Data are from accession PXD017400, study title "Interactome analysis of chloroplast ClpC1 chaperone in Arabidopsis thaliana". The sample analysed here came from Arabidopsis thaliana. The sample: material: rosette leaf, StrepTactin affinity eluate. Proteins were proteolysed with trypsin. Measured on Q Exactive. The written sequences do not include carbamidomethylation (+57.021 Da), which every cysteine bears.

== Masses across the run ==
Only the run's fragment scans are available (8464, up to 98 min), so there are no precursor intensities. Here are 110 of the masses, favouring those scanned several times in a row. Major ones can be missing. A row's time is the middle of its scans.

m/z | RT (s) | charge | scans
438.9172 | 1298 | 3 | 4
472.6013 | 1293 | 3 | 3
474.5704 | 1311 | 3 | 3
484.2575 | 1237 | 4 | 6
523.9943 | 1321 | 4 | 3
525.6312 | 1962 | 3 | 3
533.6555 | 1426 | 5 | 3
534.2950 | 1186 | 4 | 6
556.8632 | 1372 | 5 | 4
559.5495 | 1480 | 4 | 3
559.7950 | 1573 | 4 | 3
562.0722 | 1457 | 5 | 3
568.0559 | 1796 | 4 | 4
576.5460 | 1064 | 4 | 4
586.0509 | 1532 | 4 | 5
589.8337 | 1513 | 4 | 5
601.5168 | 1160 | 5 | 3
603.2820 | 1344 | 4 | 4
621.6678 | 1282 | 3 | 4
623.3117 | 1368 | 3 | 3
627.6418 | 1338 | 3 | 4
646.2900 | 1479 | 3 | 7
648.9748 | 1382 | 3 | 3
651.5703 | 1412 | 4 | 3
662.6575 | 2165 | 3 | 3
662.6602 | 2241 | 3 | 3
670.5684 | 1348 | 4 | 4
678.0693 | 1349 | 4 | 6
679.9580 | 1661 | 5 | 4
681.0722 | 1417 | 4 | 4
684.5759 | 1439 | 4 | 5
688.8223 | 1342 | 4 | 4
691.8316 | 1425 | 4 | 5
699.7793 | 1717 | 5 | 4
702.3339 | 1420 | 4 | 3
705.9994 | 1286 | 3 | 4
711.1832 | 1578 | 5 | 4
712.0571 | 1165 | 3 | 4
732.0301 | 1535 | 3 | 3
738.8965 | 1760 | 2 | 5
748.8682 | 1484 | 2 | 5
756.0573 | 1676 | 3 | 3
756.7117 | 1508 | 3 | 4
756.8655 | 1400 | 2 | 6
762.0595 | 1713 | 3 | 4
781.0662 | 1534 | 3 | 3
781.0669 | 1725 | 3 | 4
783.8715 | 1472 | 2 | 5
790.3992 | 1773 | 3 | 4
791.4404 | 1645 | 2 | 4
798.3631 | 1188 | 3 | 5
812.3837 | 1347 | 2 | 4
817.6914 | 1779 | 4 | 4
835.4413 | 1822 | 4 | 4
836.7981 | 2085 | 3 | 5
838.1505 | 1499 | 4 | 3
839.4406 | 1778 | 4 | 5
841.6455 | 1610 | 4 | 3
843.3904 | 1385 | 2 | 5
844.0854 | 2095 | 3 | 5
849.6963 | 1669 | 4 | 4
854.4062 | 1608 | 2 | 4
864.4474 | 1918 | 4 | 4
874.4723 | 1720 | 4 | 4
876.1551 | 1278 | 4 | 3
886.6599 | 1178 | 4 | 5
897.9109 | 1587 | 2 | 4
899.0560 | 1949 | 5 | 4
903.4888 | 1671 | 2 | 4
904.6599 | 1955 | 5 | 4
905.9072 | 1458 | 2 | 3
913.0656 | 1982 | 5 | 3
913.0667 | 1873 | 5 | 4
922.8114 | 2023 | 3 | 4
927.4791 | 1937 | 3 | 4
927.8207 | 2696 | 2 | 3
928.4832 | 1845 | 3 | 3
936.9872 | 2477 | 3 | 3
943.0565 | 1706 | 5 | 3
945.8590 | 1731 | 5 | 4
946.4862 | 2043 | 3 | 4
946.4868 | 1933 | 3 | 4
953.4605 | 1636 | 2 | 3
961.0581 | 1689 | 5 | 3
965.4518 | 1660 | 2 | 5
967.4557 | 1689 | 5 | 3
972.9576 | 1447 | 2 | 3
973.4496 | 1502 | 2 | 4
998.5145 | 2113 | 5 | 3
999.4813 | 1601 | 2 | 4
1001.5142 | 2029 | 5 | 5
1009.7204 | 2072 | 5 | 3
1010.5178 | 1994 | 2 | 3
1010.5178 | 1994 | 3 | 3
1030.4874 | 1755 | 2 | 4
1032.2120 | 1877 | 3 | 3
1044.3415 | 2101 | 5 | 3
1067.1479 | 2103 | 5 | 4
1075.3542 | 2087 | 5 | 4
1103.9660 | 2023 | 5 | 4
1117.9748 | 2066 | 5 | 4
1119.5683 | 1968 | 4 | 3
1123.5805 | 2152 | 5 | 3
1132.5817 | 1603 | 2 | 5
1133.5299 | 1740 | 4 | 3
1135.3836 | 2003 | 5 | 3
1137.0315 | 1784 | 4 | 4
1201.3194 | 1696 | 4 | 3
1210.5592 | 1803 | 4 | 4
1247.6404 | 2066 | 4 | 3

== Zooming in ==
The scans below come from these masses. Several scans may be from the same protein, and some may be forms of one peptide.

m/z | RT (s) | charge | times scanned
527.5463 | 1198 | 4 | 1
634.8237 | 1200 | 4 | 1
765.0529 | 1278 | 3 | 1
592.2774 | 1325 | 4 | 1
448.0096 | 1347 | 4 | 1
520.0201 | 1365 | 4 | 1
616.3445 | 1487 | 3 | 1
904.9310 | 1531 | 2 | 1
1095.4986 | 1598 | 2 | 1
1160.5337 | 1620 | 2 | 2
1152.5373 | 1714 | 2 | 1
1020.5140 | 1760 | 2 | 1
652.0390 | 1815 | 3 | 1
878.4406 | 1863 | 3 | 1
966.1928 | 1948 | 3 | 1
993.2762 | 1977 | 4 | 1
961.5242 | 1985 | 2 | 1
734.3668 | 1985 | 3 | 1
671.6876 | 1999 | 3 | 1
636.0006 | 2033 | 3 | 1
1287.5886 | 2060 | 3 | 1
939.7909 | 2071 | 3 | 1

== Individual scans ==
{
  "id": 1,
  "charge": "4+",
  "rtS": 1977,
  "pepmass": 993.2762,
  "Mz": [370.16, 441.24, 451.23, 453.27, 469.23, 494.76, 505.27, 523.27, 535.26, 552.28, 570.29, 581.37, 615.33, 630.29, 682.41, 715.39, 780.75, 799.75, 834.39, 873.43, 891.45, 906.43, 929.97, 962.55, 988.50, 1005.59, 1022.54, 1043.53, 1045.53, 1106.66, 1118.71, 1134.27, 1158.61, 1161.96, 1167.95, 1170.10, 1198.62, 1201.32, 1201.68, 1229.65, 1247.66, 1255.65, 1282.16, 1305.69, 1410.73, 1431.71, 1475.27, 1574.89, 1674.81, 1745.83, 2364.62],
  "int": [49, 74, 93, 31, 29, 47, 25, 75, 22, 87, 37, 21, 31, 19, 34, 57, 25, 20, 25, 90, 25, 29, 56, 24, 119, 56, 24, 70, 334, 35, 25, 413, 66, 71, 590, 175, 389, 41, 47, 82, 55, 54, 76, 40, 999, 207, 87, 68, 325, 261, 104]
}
Peak assignments: 505.27 [y4], 891.45 [y8], 988.50 [y9 +P], 494.76 [y9 2+], 1045.53 [y10 +G], 523.27 [y10 2+], 1158.61 [y11 +I], 1229.65 [y12 +A], 615.33 [y12 2+], 1431.71 [y14 +SD], 1674.81 [y16 +GW], 1745.83 [y17 +A], 873.43 [y17 2+], 929.97 [y18 2+ +L], 1043.53 [y20 2+ +NI], 1170.10 [y23 2+ +PGV], 1198.62 [y24 2+ +G], 1410.73 [y28 2+], 1134.27 [y33 3+], 1167.95 [y34 3+ +T], 570.29 [b6], 1022.54 [b10], 1574.89 [b15], 451.23 [b5-H2O], 552.28 [b6-H2O], 453.27 [internal-PEIL], 581.37 [internal-PEILK]
Top hit: GPNTVTPEILKPDVIGPGVNILAGWSDAIGPTGLDKDSR [0.90]
Protein: Subtilisin-like protease SBT1.8 (SBT1.8, Q9ZUF6)

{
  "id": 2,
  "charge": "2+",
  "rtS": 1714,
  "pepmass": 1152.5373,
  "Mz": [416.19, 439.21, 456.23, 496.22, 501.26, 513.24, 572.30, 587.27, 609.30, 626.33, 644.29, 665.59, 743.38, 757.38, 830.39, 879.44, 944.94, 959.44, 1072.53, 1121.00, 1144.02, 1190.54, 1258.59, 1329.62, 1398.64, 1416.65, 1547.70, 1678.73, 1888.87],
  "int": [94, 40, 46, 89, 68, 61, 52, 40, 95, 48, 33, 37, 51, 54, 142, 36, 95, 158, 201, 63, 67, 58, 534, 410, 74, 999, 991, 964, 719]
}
Peak assignments: 501.26 [y5], 572.30 [y6 +A], 743.38 [y8 +GN], 830.39 [y9 +S], 959.44 [y10 +E], 1072.53 [y11 +L], 1258.59 [y13 +GE], 1329.62 [y14 +A], 1416.65 [y15 +S], 1547.70 [y16 +M], 1678.73 [y17 +M], 1888.87 [y19 +PI], 944.94 [y19 2+], 416.19 [b4], 513.24 [b5 +P], 626.33 [b6 +I], 757.38 [b7 +M], 1398.64 [y15-H2O], 496.22 [b5-NH3], 609.30 [b6-NH3], 1144.02 [precursor-NH3 2+], 456.23 [internal-NPIM]
Top hit: MGINPIMMSAGELESGNAGEPAK [0.99]
Protein: Ribulose bisphosphate carboxylase/oxygenase activase, chloroplastic (RCA, P10896)

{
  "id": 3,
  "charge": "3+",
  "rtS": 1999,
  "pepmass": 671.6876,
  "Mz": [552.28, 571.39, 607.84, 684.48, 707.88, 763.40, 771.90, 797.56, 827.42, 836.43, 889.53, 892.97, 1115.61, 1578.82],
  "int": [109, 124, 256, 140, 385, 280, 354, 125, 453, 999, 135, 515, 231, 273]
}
Peak assignments: 1115.61 [y9], 607.84 [y10 2+ +V], 707.88 [y12 2+ +AE], 771.90 [y13 2+ +Q], 836.43 [y14 2+ +E], 892.97 [y15 2+ +I], 763.40 [y13-NH3 2+], 827.42 [y14-H2O 2+]
Top hit: DLIEQAEVEVDRLDQLK [0.90]
Protein: 65-kDa microtubule-associated protein 1 (MAP65-1, Q9FLP0) (or a close relative)

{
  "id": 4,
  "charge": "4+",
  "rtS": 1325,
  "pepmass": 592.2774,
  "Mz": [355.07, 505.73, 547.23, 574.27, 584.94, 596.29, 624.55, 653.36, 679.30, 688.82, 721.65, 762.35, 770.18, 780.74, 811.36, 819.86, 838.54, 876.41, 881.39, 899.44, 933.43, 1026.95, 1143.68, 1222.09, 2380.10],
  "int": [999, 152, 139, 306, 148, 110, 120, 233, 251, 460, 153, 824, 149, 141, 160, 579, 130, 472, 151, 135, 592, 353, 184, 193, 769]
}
Peak assignments: 505.73 [y8 2+], 574.27 [y9 2+ +H], 688.82 [y11 2+ +TQ], 762.35 [y12 2+ +F], 819.86 [y13 2+ +D], 876.41 [y14 2+ +L], 933.43 [y15 2+ +N], 811.36 [y13-NH3 2+]
Top hit: VSQWNLDFTQHSEQGDRYR [0.90]
Protein: Phospho-2-dehydro-3-deoxyheptonate aldolase 2, chloroplastic (DHS2, Q00218)

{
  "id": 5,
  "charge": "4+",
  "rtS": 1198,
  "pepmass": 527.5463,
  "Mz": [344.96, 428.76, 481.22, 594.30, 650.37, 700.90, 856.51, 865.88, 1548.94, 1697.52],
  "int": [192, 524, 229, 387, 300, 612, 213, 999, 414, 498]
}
Peak assignments: 856.51 [y7], 428.76 [y7 2+], 650.37 [y11 2+], 700.90 [y12 2+ +T], 481.22 [b4], 594.30 [b5 +I]
Top hit: HQSQIITSLKDPDISIRR [0.90]
Protein: AP-2 complex subunit alpha-1 (ALPHA-ADR, Q8LPL6) (or a close relative)

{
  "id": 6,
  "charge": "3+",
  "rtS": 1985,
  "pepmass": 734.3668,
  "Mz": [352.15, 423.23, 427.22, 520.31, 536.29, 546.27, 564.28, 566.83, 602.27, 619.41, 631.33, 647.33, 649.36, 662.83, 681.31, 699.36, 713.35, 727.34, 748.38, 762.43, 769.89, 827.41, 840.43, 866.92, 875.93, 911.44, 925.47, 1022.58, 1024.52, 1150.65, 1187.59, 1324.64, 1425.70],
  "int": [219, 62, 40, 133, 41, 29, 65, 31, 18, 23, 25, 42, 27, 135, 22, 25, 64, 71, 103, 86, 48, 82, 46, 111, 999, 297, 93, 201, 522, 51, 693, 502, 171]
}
Peak assignments: 647.33 [y5], 748.38 [y6 +T], 911.44 [y7 +Y], 1024.52 [y8 +L], 1187.59 [y9 +Y], 1324.64 [y10 +H], 662.83 [y10 2+], 1425.70 [y11 +T], 713.35 [y11 2+], 769.89 [y12 2+ +L], 827.41 [y13 2+ +D], 875.93 [y14 2+ +P], 925.47 [y15 2+ +V], 866.92 [y14-H2O 2+], 564.28 [internal-PDLTH], 727.34 [internal-PDLTHY]
Top hit: FGFVPDLTHYLYTNNMLR [0.99]
Protein: Clathrin heavy chain 1 (CHC1, Q0WNJ6)

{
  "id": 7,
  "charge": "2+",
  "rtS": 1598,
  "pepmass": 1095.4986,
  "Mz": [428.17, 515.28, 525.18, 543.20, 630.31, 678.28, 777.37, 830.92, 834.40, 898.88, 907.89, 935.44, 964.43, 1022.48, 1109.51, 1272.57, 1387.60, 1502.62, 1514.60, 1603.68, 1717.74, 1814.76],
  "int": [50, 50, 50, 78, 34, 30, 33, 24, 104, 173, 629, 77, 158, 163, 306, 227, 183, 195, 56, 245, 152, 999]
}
Peak assignments: 515.28 [y5], 630.31 [y6 +D], 777.37 [y7 +F], 834.40 [y8 +G], 935.44 [y9 +T], 1022.48 [y10 +S], 1109.51 [y11 +S], 1272.57 [y12 +Y], 1387.60 [y13 +D], 1502.62 [y14 +D], 1603.68 [y15 +T], 1814.76 [y17 +PN], 907.89 [y17 2+], 964.43 [y18 2+ +L], 898.88 [y17-H2O 2+]
Top hit: YVLPNTDDYSSTGFDVDGPK [0.99]
Protein: UDP-glucose:glycoprotein glucosyltransferase (UGGT, Q0WL80)

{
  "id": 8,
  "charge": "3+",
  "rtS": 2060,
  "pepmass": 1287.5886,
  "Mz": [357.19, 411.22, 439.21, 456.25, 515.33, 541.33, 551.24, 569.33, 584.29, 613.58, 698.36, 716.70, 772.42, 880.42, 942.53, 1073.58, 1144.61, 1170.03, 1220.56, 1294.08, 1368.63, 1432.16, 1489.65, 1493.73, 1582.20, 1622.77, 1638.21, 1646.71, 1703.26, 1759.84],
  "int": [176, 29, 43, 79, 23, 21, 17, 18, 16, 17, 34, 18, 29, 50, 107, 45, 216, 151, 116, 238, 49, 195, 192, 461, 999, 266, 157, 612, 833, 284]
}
Peak assignments: 515.33 [y4], 772.42 [y6 +QE], 942.53 [y8 +GL], 1073.58 [y9 +M], 1144.61 [y10 +A], 1493.73 [y13 +SFD], 1622.77 [y14 +E], 1759.84 [y15 +H], 880.42 [y15 2+], 1170.03 [y20 2+], 1220.56 [y21 2+ +T], 1294.08 [y22 2+ +F], 1432.16 [y24 2+ +EF], 1489.65 [y25 2+ +D], 1582.20 [y27 2+ +GQ], 1646.71 [y28 2+ +E], 1703.26 [y29 2+ +L], 456.25 [b4], 569.33 [b5 +L], 698.36 [b6 +E], 1638.21 [y28-NH3 2+], 439.21 [b4-NH3], 541.33 [a5]
Top hit: LNEVLEGQDEFFTSYDDVHESFDAMGLQENLLR [0.99]
Protein: Eukaryotic initiation factor 4A-1 (EIF4A1, P41376)

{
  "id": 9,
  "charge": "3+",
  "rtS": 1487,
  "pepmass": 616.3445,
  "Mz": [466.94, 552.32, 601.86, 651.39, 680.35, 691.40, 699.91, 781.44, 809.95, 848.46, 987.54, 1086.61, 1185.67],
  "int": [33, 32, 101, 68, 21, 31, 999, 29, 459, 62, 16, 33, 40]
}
Peak assignments: 848.46 [y8], 552.32 [y10 2+ +VR], 601.86 [y11 2+ +V], 651.39 [y12 2+ +V], 699.91 [y13 2+ +P], 781.44 [y14 2+ +Y], 809.95 [y15 2+ +G], 987.54 [y9-NH3], 1086.61 [y10-NH3], 1185.67 [y11-NH3], 691.40 [y13-NH3 2+]
Top hit: EVGYPVVVRPSYVLGGR [0.90]
Protein: Carbamoyl phosphate synthase arginine-specific large chain, chloroplastic (CARB, Q42601)

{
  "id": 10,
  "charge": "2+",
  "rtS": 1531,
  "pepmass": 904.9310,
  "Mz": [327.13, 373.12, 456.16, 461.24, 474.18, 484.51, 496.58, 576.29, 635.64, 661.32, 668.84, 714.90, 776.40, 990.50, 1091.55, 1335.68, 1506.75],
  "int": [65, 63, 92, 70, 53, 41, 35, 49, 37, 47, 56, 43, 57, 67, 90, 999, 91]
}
Peak assignments: 576.29 [y5], 776.40 [y7 +TV], 990.50 [y9 +DV], 1091.55 [y10 +T], 1335.68 [y12 +PF], 474.18 [b5], 456.16 [b5-H2O], 661.32 [internal-PFTDVT]
Top hit: EGDATPFTDVTVDNISK [0.90]
Protein: DNA-directed RNA polymerase II subunit 2 (NRPB2, P38420)

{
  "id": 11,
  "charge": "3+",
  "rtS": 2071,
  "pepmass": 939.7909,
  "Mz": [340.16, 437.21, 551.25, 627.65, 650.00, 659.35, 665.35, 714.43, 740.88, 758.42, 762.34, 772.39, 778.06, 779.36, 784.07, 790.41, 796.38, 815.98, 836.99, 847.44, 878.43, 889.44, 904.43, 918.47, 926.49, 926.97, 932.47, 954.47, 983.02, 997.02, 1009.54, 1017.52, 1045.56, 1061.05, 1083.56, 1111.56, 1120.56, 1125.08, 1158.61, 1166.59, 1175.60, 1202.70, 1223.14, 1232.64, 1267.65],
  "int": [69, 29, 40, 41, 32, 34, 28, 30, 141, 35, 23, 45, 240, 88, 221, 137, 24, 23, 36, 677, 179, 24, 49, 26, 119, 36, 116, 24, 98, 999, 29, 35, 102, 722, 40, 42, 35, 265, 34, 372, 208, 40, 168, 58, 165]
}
Peak assignments: nothing assigned
Top hit: no reliable match

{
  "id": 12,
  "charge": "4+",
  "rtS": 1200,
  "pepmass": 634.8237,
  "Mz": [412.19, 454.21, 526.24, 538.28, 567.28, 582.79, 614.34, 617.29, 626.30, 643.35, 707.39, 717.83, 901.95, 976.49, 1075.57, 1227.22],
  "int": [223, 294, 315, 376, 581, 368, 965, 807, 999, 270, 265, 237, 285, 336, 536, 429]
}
Peak assignments: 976.49 [y8], 1075.57 [y9 +V], 538.28 [y9 2+], 643.35 [y11 2+ +PI], 567.28 [b4], 454.21 [b8 2+], 526.24 [b10 2+ +SG], 582.79 [b11 2+ +I], 626.30 [b12 2+ +S], 617.29 [b12-H2O 2+]
Top hit: SRWHPAGDSGISPIVDSEKEQIK [0.90]
Protein: Exportin-2 (CAS, Q9ZPY7)

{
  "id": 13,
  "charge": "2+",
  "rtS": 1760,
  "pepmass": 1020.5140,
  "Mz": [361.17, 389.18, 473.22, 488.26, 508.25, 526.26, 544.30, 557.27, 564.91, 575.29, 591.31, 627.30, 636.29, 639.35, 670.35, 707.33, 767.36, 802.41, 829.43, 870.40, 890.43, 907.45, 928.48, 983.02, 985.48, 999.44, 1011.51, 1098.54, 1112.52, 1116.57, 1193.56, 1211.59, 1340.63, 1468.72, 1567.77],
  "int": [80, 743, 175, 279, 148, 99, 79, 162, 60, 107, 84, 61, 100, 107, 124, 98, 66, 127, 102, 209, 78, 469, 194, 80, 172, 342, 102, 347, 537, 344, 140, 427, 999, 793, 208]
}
Peak assignments: 636.29 [y6], 707.33 [y7 +A], 870.40 [y8 +Y], 999.44 [y9 +E], 1112.52 [y10 +L], 1211.59 [y11 +V], 1340.63 [y12 +E], 1468.72 [y13 +K], 1567.77 [y14 +V], 473.22 [b4], 829.43 [b7 +VKE], 928.48 [b8 +V], 1193.56 [y11-H2O], 1011.51 [precursor-H2O 2+]
Top hit: TLEEVKEVLEYASGSETR [0.99]
Protein: Nicotinate-nucleotide pyrophosphorylase [carboxylating], chloroplastic (QPT, Q9ZU32)

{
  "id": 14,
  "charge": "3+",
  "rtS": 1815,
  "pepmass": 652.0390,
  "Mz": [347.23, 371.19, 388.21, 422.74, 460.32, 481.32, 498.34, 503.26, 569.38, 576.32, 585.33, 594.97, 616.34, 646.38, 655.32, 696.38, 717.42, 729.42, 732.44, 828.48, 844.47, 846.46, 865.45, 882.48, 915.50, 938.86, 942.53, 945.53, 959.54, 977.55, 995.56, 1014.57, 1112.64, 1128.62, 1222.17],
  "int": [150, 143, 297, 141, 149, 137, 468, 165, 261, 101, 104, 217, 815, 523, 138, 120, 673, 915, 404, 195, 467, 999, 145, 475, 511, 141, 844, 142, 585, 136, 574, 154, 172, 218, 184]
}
Peak assignments: 347.23 [y3 +ISK], 460.32 [y4 +L], 646.38 [y6 +GE], 717.42 [y7 +A], 846.46 [y8 +E], 959.54 [y9 +L], 882.48 [b8], 995.56 [b9 +L], 942.53 [y9-NH3], 655.32 [b6-NH3], 865.45 [b8-NH3], 977.55 [b9-H2O], 371.19 [internal-LEAG]
Top hit: AKWQGTPLLLEAGELISK [0.90]
Protein: UDP-glucose:glycoprotein glucosyltransferase (UGGT, Q0WL80)

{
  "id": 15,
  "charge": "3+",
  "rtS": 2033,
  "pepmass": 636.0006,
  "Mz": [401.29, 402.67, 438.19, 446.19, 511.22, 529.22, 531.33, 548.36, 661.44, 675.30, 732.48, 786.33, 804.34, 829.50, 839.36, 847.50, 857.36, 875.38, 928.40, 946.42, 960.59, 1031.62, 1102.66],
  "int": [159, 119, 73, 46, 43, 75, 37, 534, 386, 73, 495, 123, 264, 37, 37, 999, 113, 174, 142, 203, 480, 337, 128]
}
Peak assignments: 401.29 [y3 +LLR], 548.36 [y4 +F], 661.44 [y5 +L], 732.48 [y6 +A], 847.50 [y7 +D], 960.59 [y8 +L], 1031.62 [y9 +A], 1102.66 [y10 +A], 446.19 [b5], 675.30 [b7 +TQ], 804.34 [b8 +E], 875.38 [b9 +A], 946.42 [b10 +A], 531.33 [y4-NH3], 529.22 [b6-H2O], 786.33 [b8-H2O], 857.36 [b9-H2O], 928.40 [b10-H2O]
Top hit: TGSEATQEAALDALFLLR [0.99]
Protein: Protein CELLULOSE SYNTHASE INTERACTIVE 1 (CSI1, F4IIM1)

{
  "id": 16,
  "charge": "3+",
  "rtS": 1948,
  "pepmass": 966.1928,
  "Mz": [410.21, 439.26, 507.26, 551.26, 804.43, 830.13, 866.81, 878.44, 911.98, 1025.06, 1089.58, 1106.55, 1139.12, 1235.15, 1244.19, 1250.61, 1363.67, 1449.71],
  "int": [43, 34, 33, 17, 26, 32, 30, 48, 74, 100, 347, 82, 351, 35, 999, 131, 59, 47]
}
Peak assignments: 804.43 [y15 2+], 911.98 [y17 2+ +NT], 1025.06 [y19 2+ +IL], 1089.58 [y20 2+ +E], 1139.12 [y21 2+ +V], 1244.19 [y23 2+ +PL], 410.21 [b4], 507.26 [b5 +P]
Top hit: (pyro)-QAVQPLVEILNTGSEREQHAAIAALVR [0.90]
Protein: Protein CELLULOSE SYNTHASE INTERACTIVE 1 (CSI1, F4IIM1)

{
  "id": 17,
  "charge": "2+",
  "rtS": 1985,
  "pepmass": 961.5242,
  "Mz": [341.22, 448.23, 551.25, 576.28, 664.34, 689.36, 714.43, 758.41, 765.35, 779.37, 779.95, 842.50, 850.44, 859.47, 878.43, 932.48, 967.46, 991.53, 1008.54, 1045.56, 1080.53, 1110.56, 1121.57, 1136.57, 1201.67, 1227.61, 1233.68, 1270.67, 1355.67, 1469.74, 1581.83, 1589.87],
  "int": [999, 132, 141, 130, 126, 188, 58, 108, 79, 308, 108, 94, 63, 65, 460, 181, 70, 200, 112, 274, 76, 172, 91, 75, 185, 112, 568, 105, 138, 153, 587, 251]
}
Peak assignments: 341.22 [y3 +PPK], 842.50 [y7], 1233.68 [y10 +YDI], 1589.87 [y13 +DQI], 859.47 [y14 2+ +K], 448.23 [b4], 576.28 [b5 +Q], 689.36 [b6 +I], 967.46 [b8 +YD], 1080.53 [b9 +I], 1227.61 [b10 +F], 1355.67 [b11 +Q], 1581.83 [b13 +LL]
Top hit: GFKDQIYDIFQLLPPK [0.99]
Protein: Eukaryotic initiation factor 4A-1 (EIF4A1, P41376) (or a close relative)

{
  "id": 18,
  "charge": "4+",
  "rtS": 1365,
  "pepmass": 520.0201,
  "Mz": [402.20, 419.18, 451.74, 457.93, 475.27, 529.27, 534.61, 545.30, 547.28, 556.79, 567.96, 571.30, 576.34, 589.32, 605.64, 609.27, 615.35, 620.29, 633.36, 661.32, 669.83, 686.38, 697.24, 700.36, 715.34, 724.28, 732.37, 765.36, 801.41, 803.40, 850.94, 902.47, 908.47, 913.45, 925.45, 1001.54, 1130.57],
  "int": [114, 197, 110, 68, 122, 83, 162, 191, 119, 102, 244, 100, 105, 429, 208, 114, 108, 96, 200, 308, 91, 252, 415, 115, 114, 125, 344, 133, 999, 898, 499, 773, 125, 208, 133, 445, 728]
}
Peak assignments: 419.18 [y3 +EDR], 547.28 [y4 +K], 661.32 [y5 +N], 732.37 [y6 +A], 803.40 [y7 +A], 402.20 [y7 2+], 902.47 [y8 +V], 451.74 [y8 2+], 1001.54 [y9 +V], 1130.57 [y10 +E], 686.38 [y12 2+ +LK], 457.93 [y12 3+], 801.41 [y14 2+ +DD], 534.61 [y14 3+], 850.94 [y15 2+ +V], 605.64 [y16 3+ +N], 529.27 [y4-H2O], 715.34 [y6-NH3], 556.79 [y10-H2O 2+], 700.36 [b13-NH3 2+]
Top hit: VYNVDDLKEVVAANKEDR [0.99]
Protein: Glutamyl-tRNA reductase 1, chloroplastic (HEMA1, P42804) (or a close relative)

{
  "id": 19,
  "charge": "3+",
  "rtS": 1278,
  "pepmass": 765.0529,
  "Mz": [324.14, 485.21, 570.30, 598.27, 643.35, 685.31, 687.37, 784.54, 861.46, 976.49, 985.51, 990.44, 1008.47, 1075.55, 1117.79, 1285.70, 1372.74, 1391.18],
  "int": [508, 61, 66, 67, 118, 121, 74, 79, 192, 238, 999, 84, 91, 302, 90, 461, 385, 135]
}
Compared with scan 12, the neutral mass is about 243.13 Da lighter. The peaks in common include that scan's y8, y9 and y11 2+. Moved by the same mass: scan 12's b4 to 324.14 (b2 here).
Peak assignments: 861.46 [y7], 976.49 [y8 +D], 1075.55 [y9 +V], 1285.70 [y11 +PI], 643.35 [y11 2+], 1372.74 [y12 +S], 985.51 [y19 2+], 324.14 [b2 +WH], 1008.47 [b10], 990.44 [b10-H2O]
Top hit: WHPAGDSGISPIVDSEKEQIK [0.90]
Protein: Exportin-2 (CAS, Q9ZPY7)

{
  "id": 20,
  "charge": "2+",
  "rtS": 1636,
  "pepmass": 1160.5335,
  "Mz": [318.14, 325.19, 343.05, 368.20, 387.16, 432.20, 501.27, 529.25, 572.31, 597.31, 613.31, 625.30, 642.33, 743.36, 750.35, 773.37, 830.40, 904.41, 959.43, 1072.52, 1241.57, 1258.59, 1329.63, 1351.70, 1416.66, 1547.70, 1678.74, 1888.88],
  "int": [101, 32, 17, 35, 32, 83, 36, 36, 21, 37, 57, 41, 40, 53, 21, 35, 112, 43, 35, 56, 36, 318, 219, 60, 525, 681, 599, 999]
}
Against scan 2, this peptide measures about 15.99 Da heavier. The peaks in common include scan 2's y10, y11, y13, y14, y15, y16, y17 and y19. Moved by the same mass: scan 2's b5 to 529.25, b6 to 642.33, b7 to 773.37.
Peak assignments: 501.27 [y5], 572.31 [y6 +A], 743.36 [y8 +GN], 830.40 [y9 +S], 959.43 [y10 +E], 1072.52 [y11 +L], 1258.59 [y13 +GE], 1329.63 [y14 +A], 1416.66 [y15 +S], 1547.70 [y16 +M], 1678.74 [y17 +M], 1888.88 [y19 +PI], 318.14 [b3 +M(ox)GI], 529.25 [b5 +NP], 642.33 [b6 +I], 773.37 [b7 +M], 904.41 [b8 +M], 1241.57 [y13-NH3], 625.30 [b6-NH3], 325.19 [internal-INP]
Top hit: M(ox)GINPIMMSAGELESGNAGEPAK [0.99]
Protein: Ribulose bisphosphate carboxylase/oxygenase activase, chloroplastic (RCA, P10896)

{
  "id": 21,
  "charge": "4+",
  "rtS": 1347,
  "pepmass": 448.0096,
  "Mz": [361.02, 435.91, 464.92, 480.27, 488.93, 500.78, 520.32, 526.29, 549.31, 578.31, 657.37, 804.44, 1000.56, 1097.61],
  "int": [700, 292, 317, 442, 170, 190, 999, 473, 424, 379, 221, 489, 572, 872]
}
Peak assignments: 520.32 [y4], 657.37 [y5 +H], 804.44 [y6 +F], 1000.56 [y8 +PV], 500.78 [y8 2+], 1097.61 [y9 +P], 549.31 [y9 2+], 435.91 [y11 3+ +HA], 464.92 [y12 3+ +S], 526.29 [y14 3+ +LA], 578.31 [internal-PPVFH]
Top hit: LVLASHAPPVFHPYIK [0.99]
Protein: Cullin-associated NEDD8-dissociated protein 1 (CAND1, Q8L5Y6)

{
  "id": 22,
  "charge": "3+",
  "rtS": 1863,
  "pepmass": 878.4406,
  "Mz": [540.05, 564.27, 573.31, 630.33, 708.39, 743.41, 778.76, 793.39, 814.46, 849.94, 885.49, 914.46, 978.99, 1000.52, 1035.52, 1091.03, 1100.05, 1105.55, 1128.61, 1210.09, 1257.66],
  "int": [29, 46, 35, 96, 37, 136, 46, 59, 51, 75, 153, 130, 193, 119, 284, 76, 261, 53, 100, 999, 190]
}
Peak assignments: 573.31 [y6], 630.33 [y7 +G], 743.41 [y8 +L], 814.46 [y9 +A], 885.49 [y10 +A], 1000.52 [y11 +D], 1128.61 [y12 +K], 1257.66 [y13 +E], 793.39 [y16 2+ +AEQ], 849.94 [y17 2+ +I], 914.46 [y18 2+ +E], 978.99 [y19 2+ +E], 1035.52 [y20 2+ +L], 1100.05 [y21 2+ +E], 1210.09 [y23 2+ +GY], 564.27 [b5], 1091.03 [y21-H2O 2+]
Top hit: TLGYELEEIAEQEKDAALGNGGLGR [0.99]
Protein: Alpha-glucan phosphorylase 2, cytosolic (PHS2, Q9SD76)

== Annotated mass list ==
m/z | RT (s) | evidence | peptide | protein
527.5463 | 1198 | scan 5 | HQSQIITSLKDPDISIRR | ALPHA-ADR (or a close relative)
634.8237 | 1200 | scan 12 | SRWHPAGDSGISPIVDSEKEQIK | CAS
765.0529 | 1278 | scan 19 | WHPAGDSGISPIVDSEKEQIK | CAS
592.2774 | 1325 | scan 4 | VSQWNLDFTQHSEQGDRYR | DHS2
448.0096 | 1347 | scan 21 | LVLASHAPPVFHPYIK | CAND1
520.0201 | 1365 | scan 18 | VYNVDDLKEVVAANKEDR | HEMA1 (or a close relative)
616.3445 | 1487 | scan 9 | EVGYPVVVRPSYVLGGR | CARB
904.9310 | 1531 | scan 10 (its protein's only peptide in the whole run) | EGDATPFTDVTVDNISK | NRPB2 (rests on one peptide)
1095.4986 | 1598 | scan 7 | YVLPNTDDYSSTGFDVDGPK | UGGT
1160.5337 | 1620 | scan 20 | M(ox)GINPIMMSAGELESGNAGEPAK | RCA
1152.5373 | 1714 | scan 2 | MGINPIMMSAGELESGNAGEPAK | RCA
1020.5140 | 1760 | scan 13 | TLEEVKEVLEYASGSETR | QPT
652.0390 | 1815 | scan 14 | AKWQGTPLLLEAGELISK | UGGT
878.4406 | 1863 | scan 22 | TLGYELEEIAEQEKDAALGNGGLGR | PHS2
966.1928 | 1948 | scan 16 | (pyro)-QAVQPLVEILNTGSEREQHAAIAALVR | CSI1
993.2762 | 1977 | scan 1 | GPNTVTPEILKPDVIGPGVNILAGWSDAIGPTGLDKDSR | SBT1.8
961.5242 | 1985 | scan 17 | GFKDQIYDIFQLLPPK | EIF4A1 (or a close relative)
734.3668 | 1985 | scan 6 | FGFVPDLTHYLYTNNMLR | CHC1
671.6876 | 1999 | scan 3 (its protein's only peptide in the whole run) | DLIEQAEVEVDRLDQLK | MAP65-1 (or a close relative) (rests on one peptide)
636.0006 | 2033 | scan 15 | TGSEATQEAALDALFLLR | CSI1
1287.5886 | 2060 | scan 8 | LNEVLEGQDEFFTSYDDVHESFDAMGLQENLLR | EIF4A1
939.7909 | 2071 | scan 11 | unknown | -

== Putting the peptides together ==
- Scans 7 and 14: 2 peptides of UDP-glucose:glycoprotein glucosyltransferase (UGGT, Q0WL80). These scans cover residues 39-56 and 1065-1084 of its 1613 residues.
- Scans 8 and 17: 2 peptides of Eukaryotic initiation factor 4A-1 (EIF4A1, P41376). These scans cover residues 20-52 and 197-212 of its 412 residues. 1 of the peptides could also come from a close relative.
- Scans 12 and 19: 2 peptides of Exportin-2 (CAS, Q9ZPY7). These scans cover residues 73-95 of its 972 residues.
- Scans 15 and 16: 2 peptides of Protein CELLULOSE SYNTHASE INTERACTIVE 1 (CSI1, F4IIM1). These scans cover residues 1323-1349 and 1964-1981 of its 2150 residues.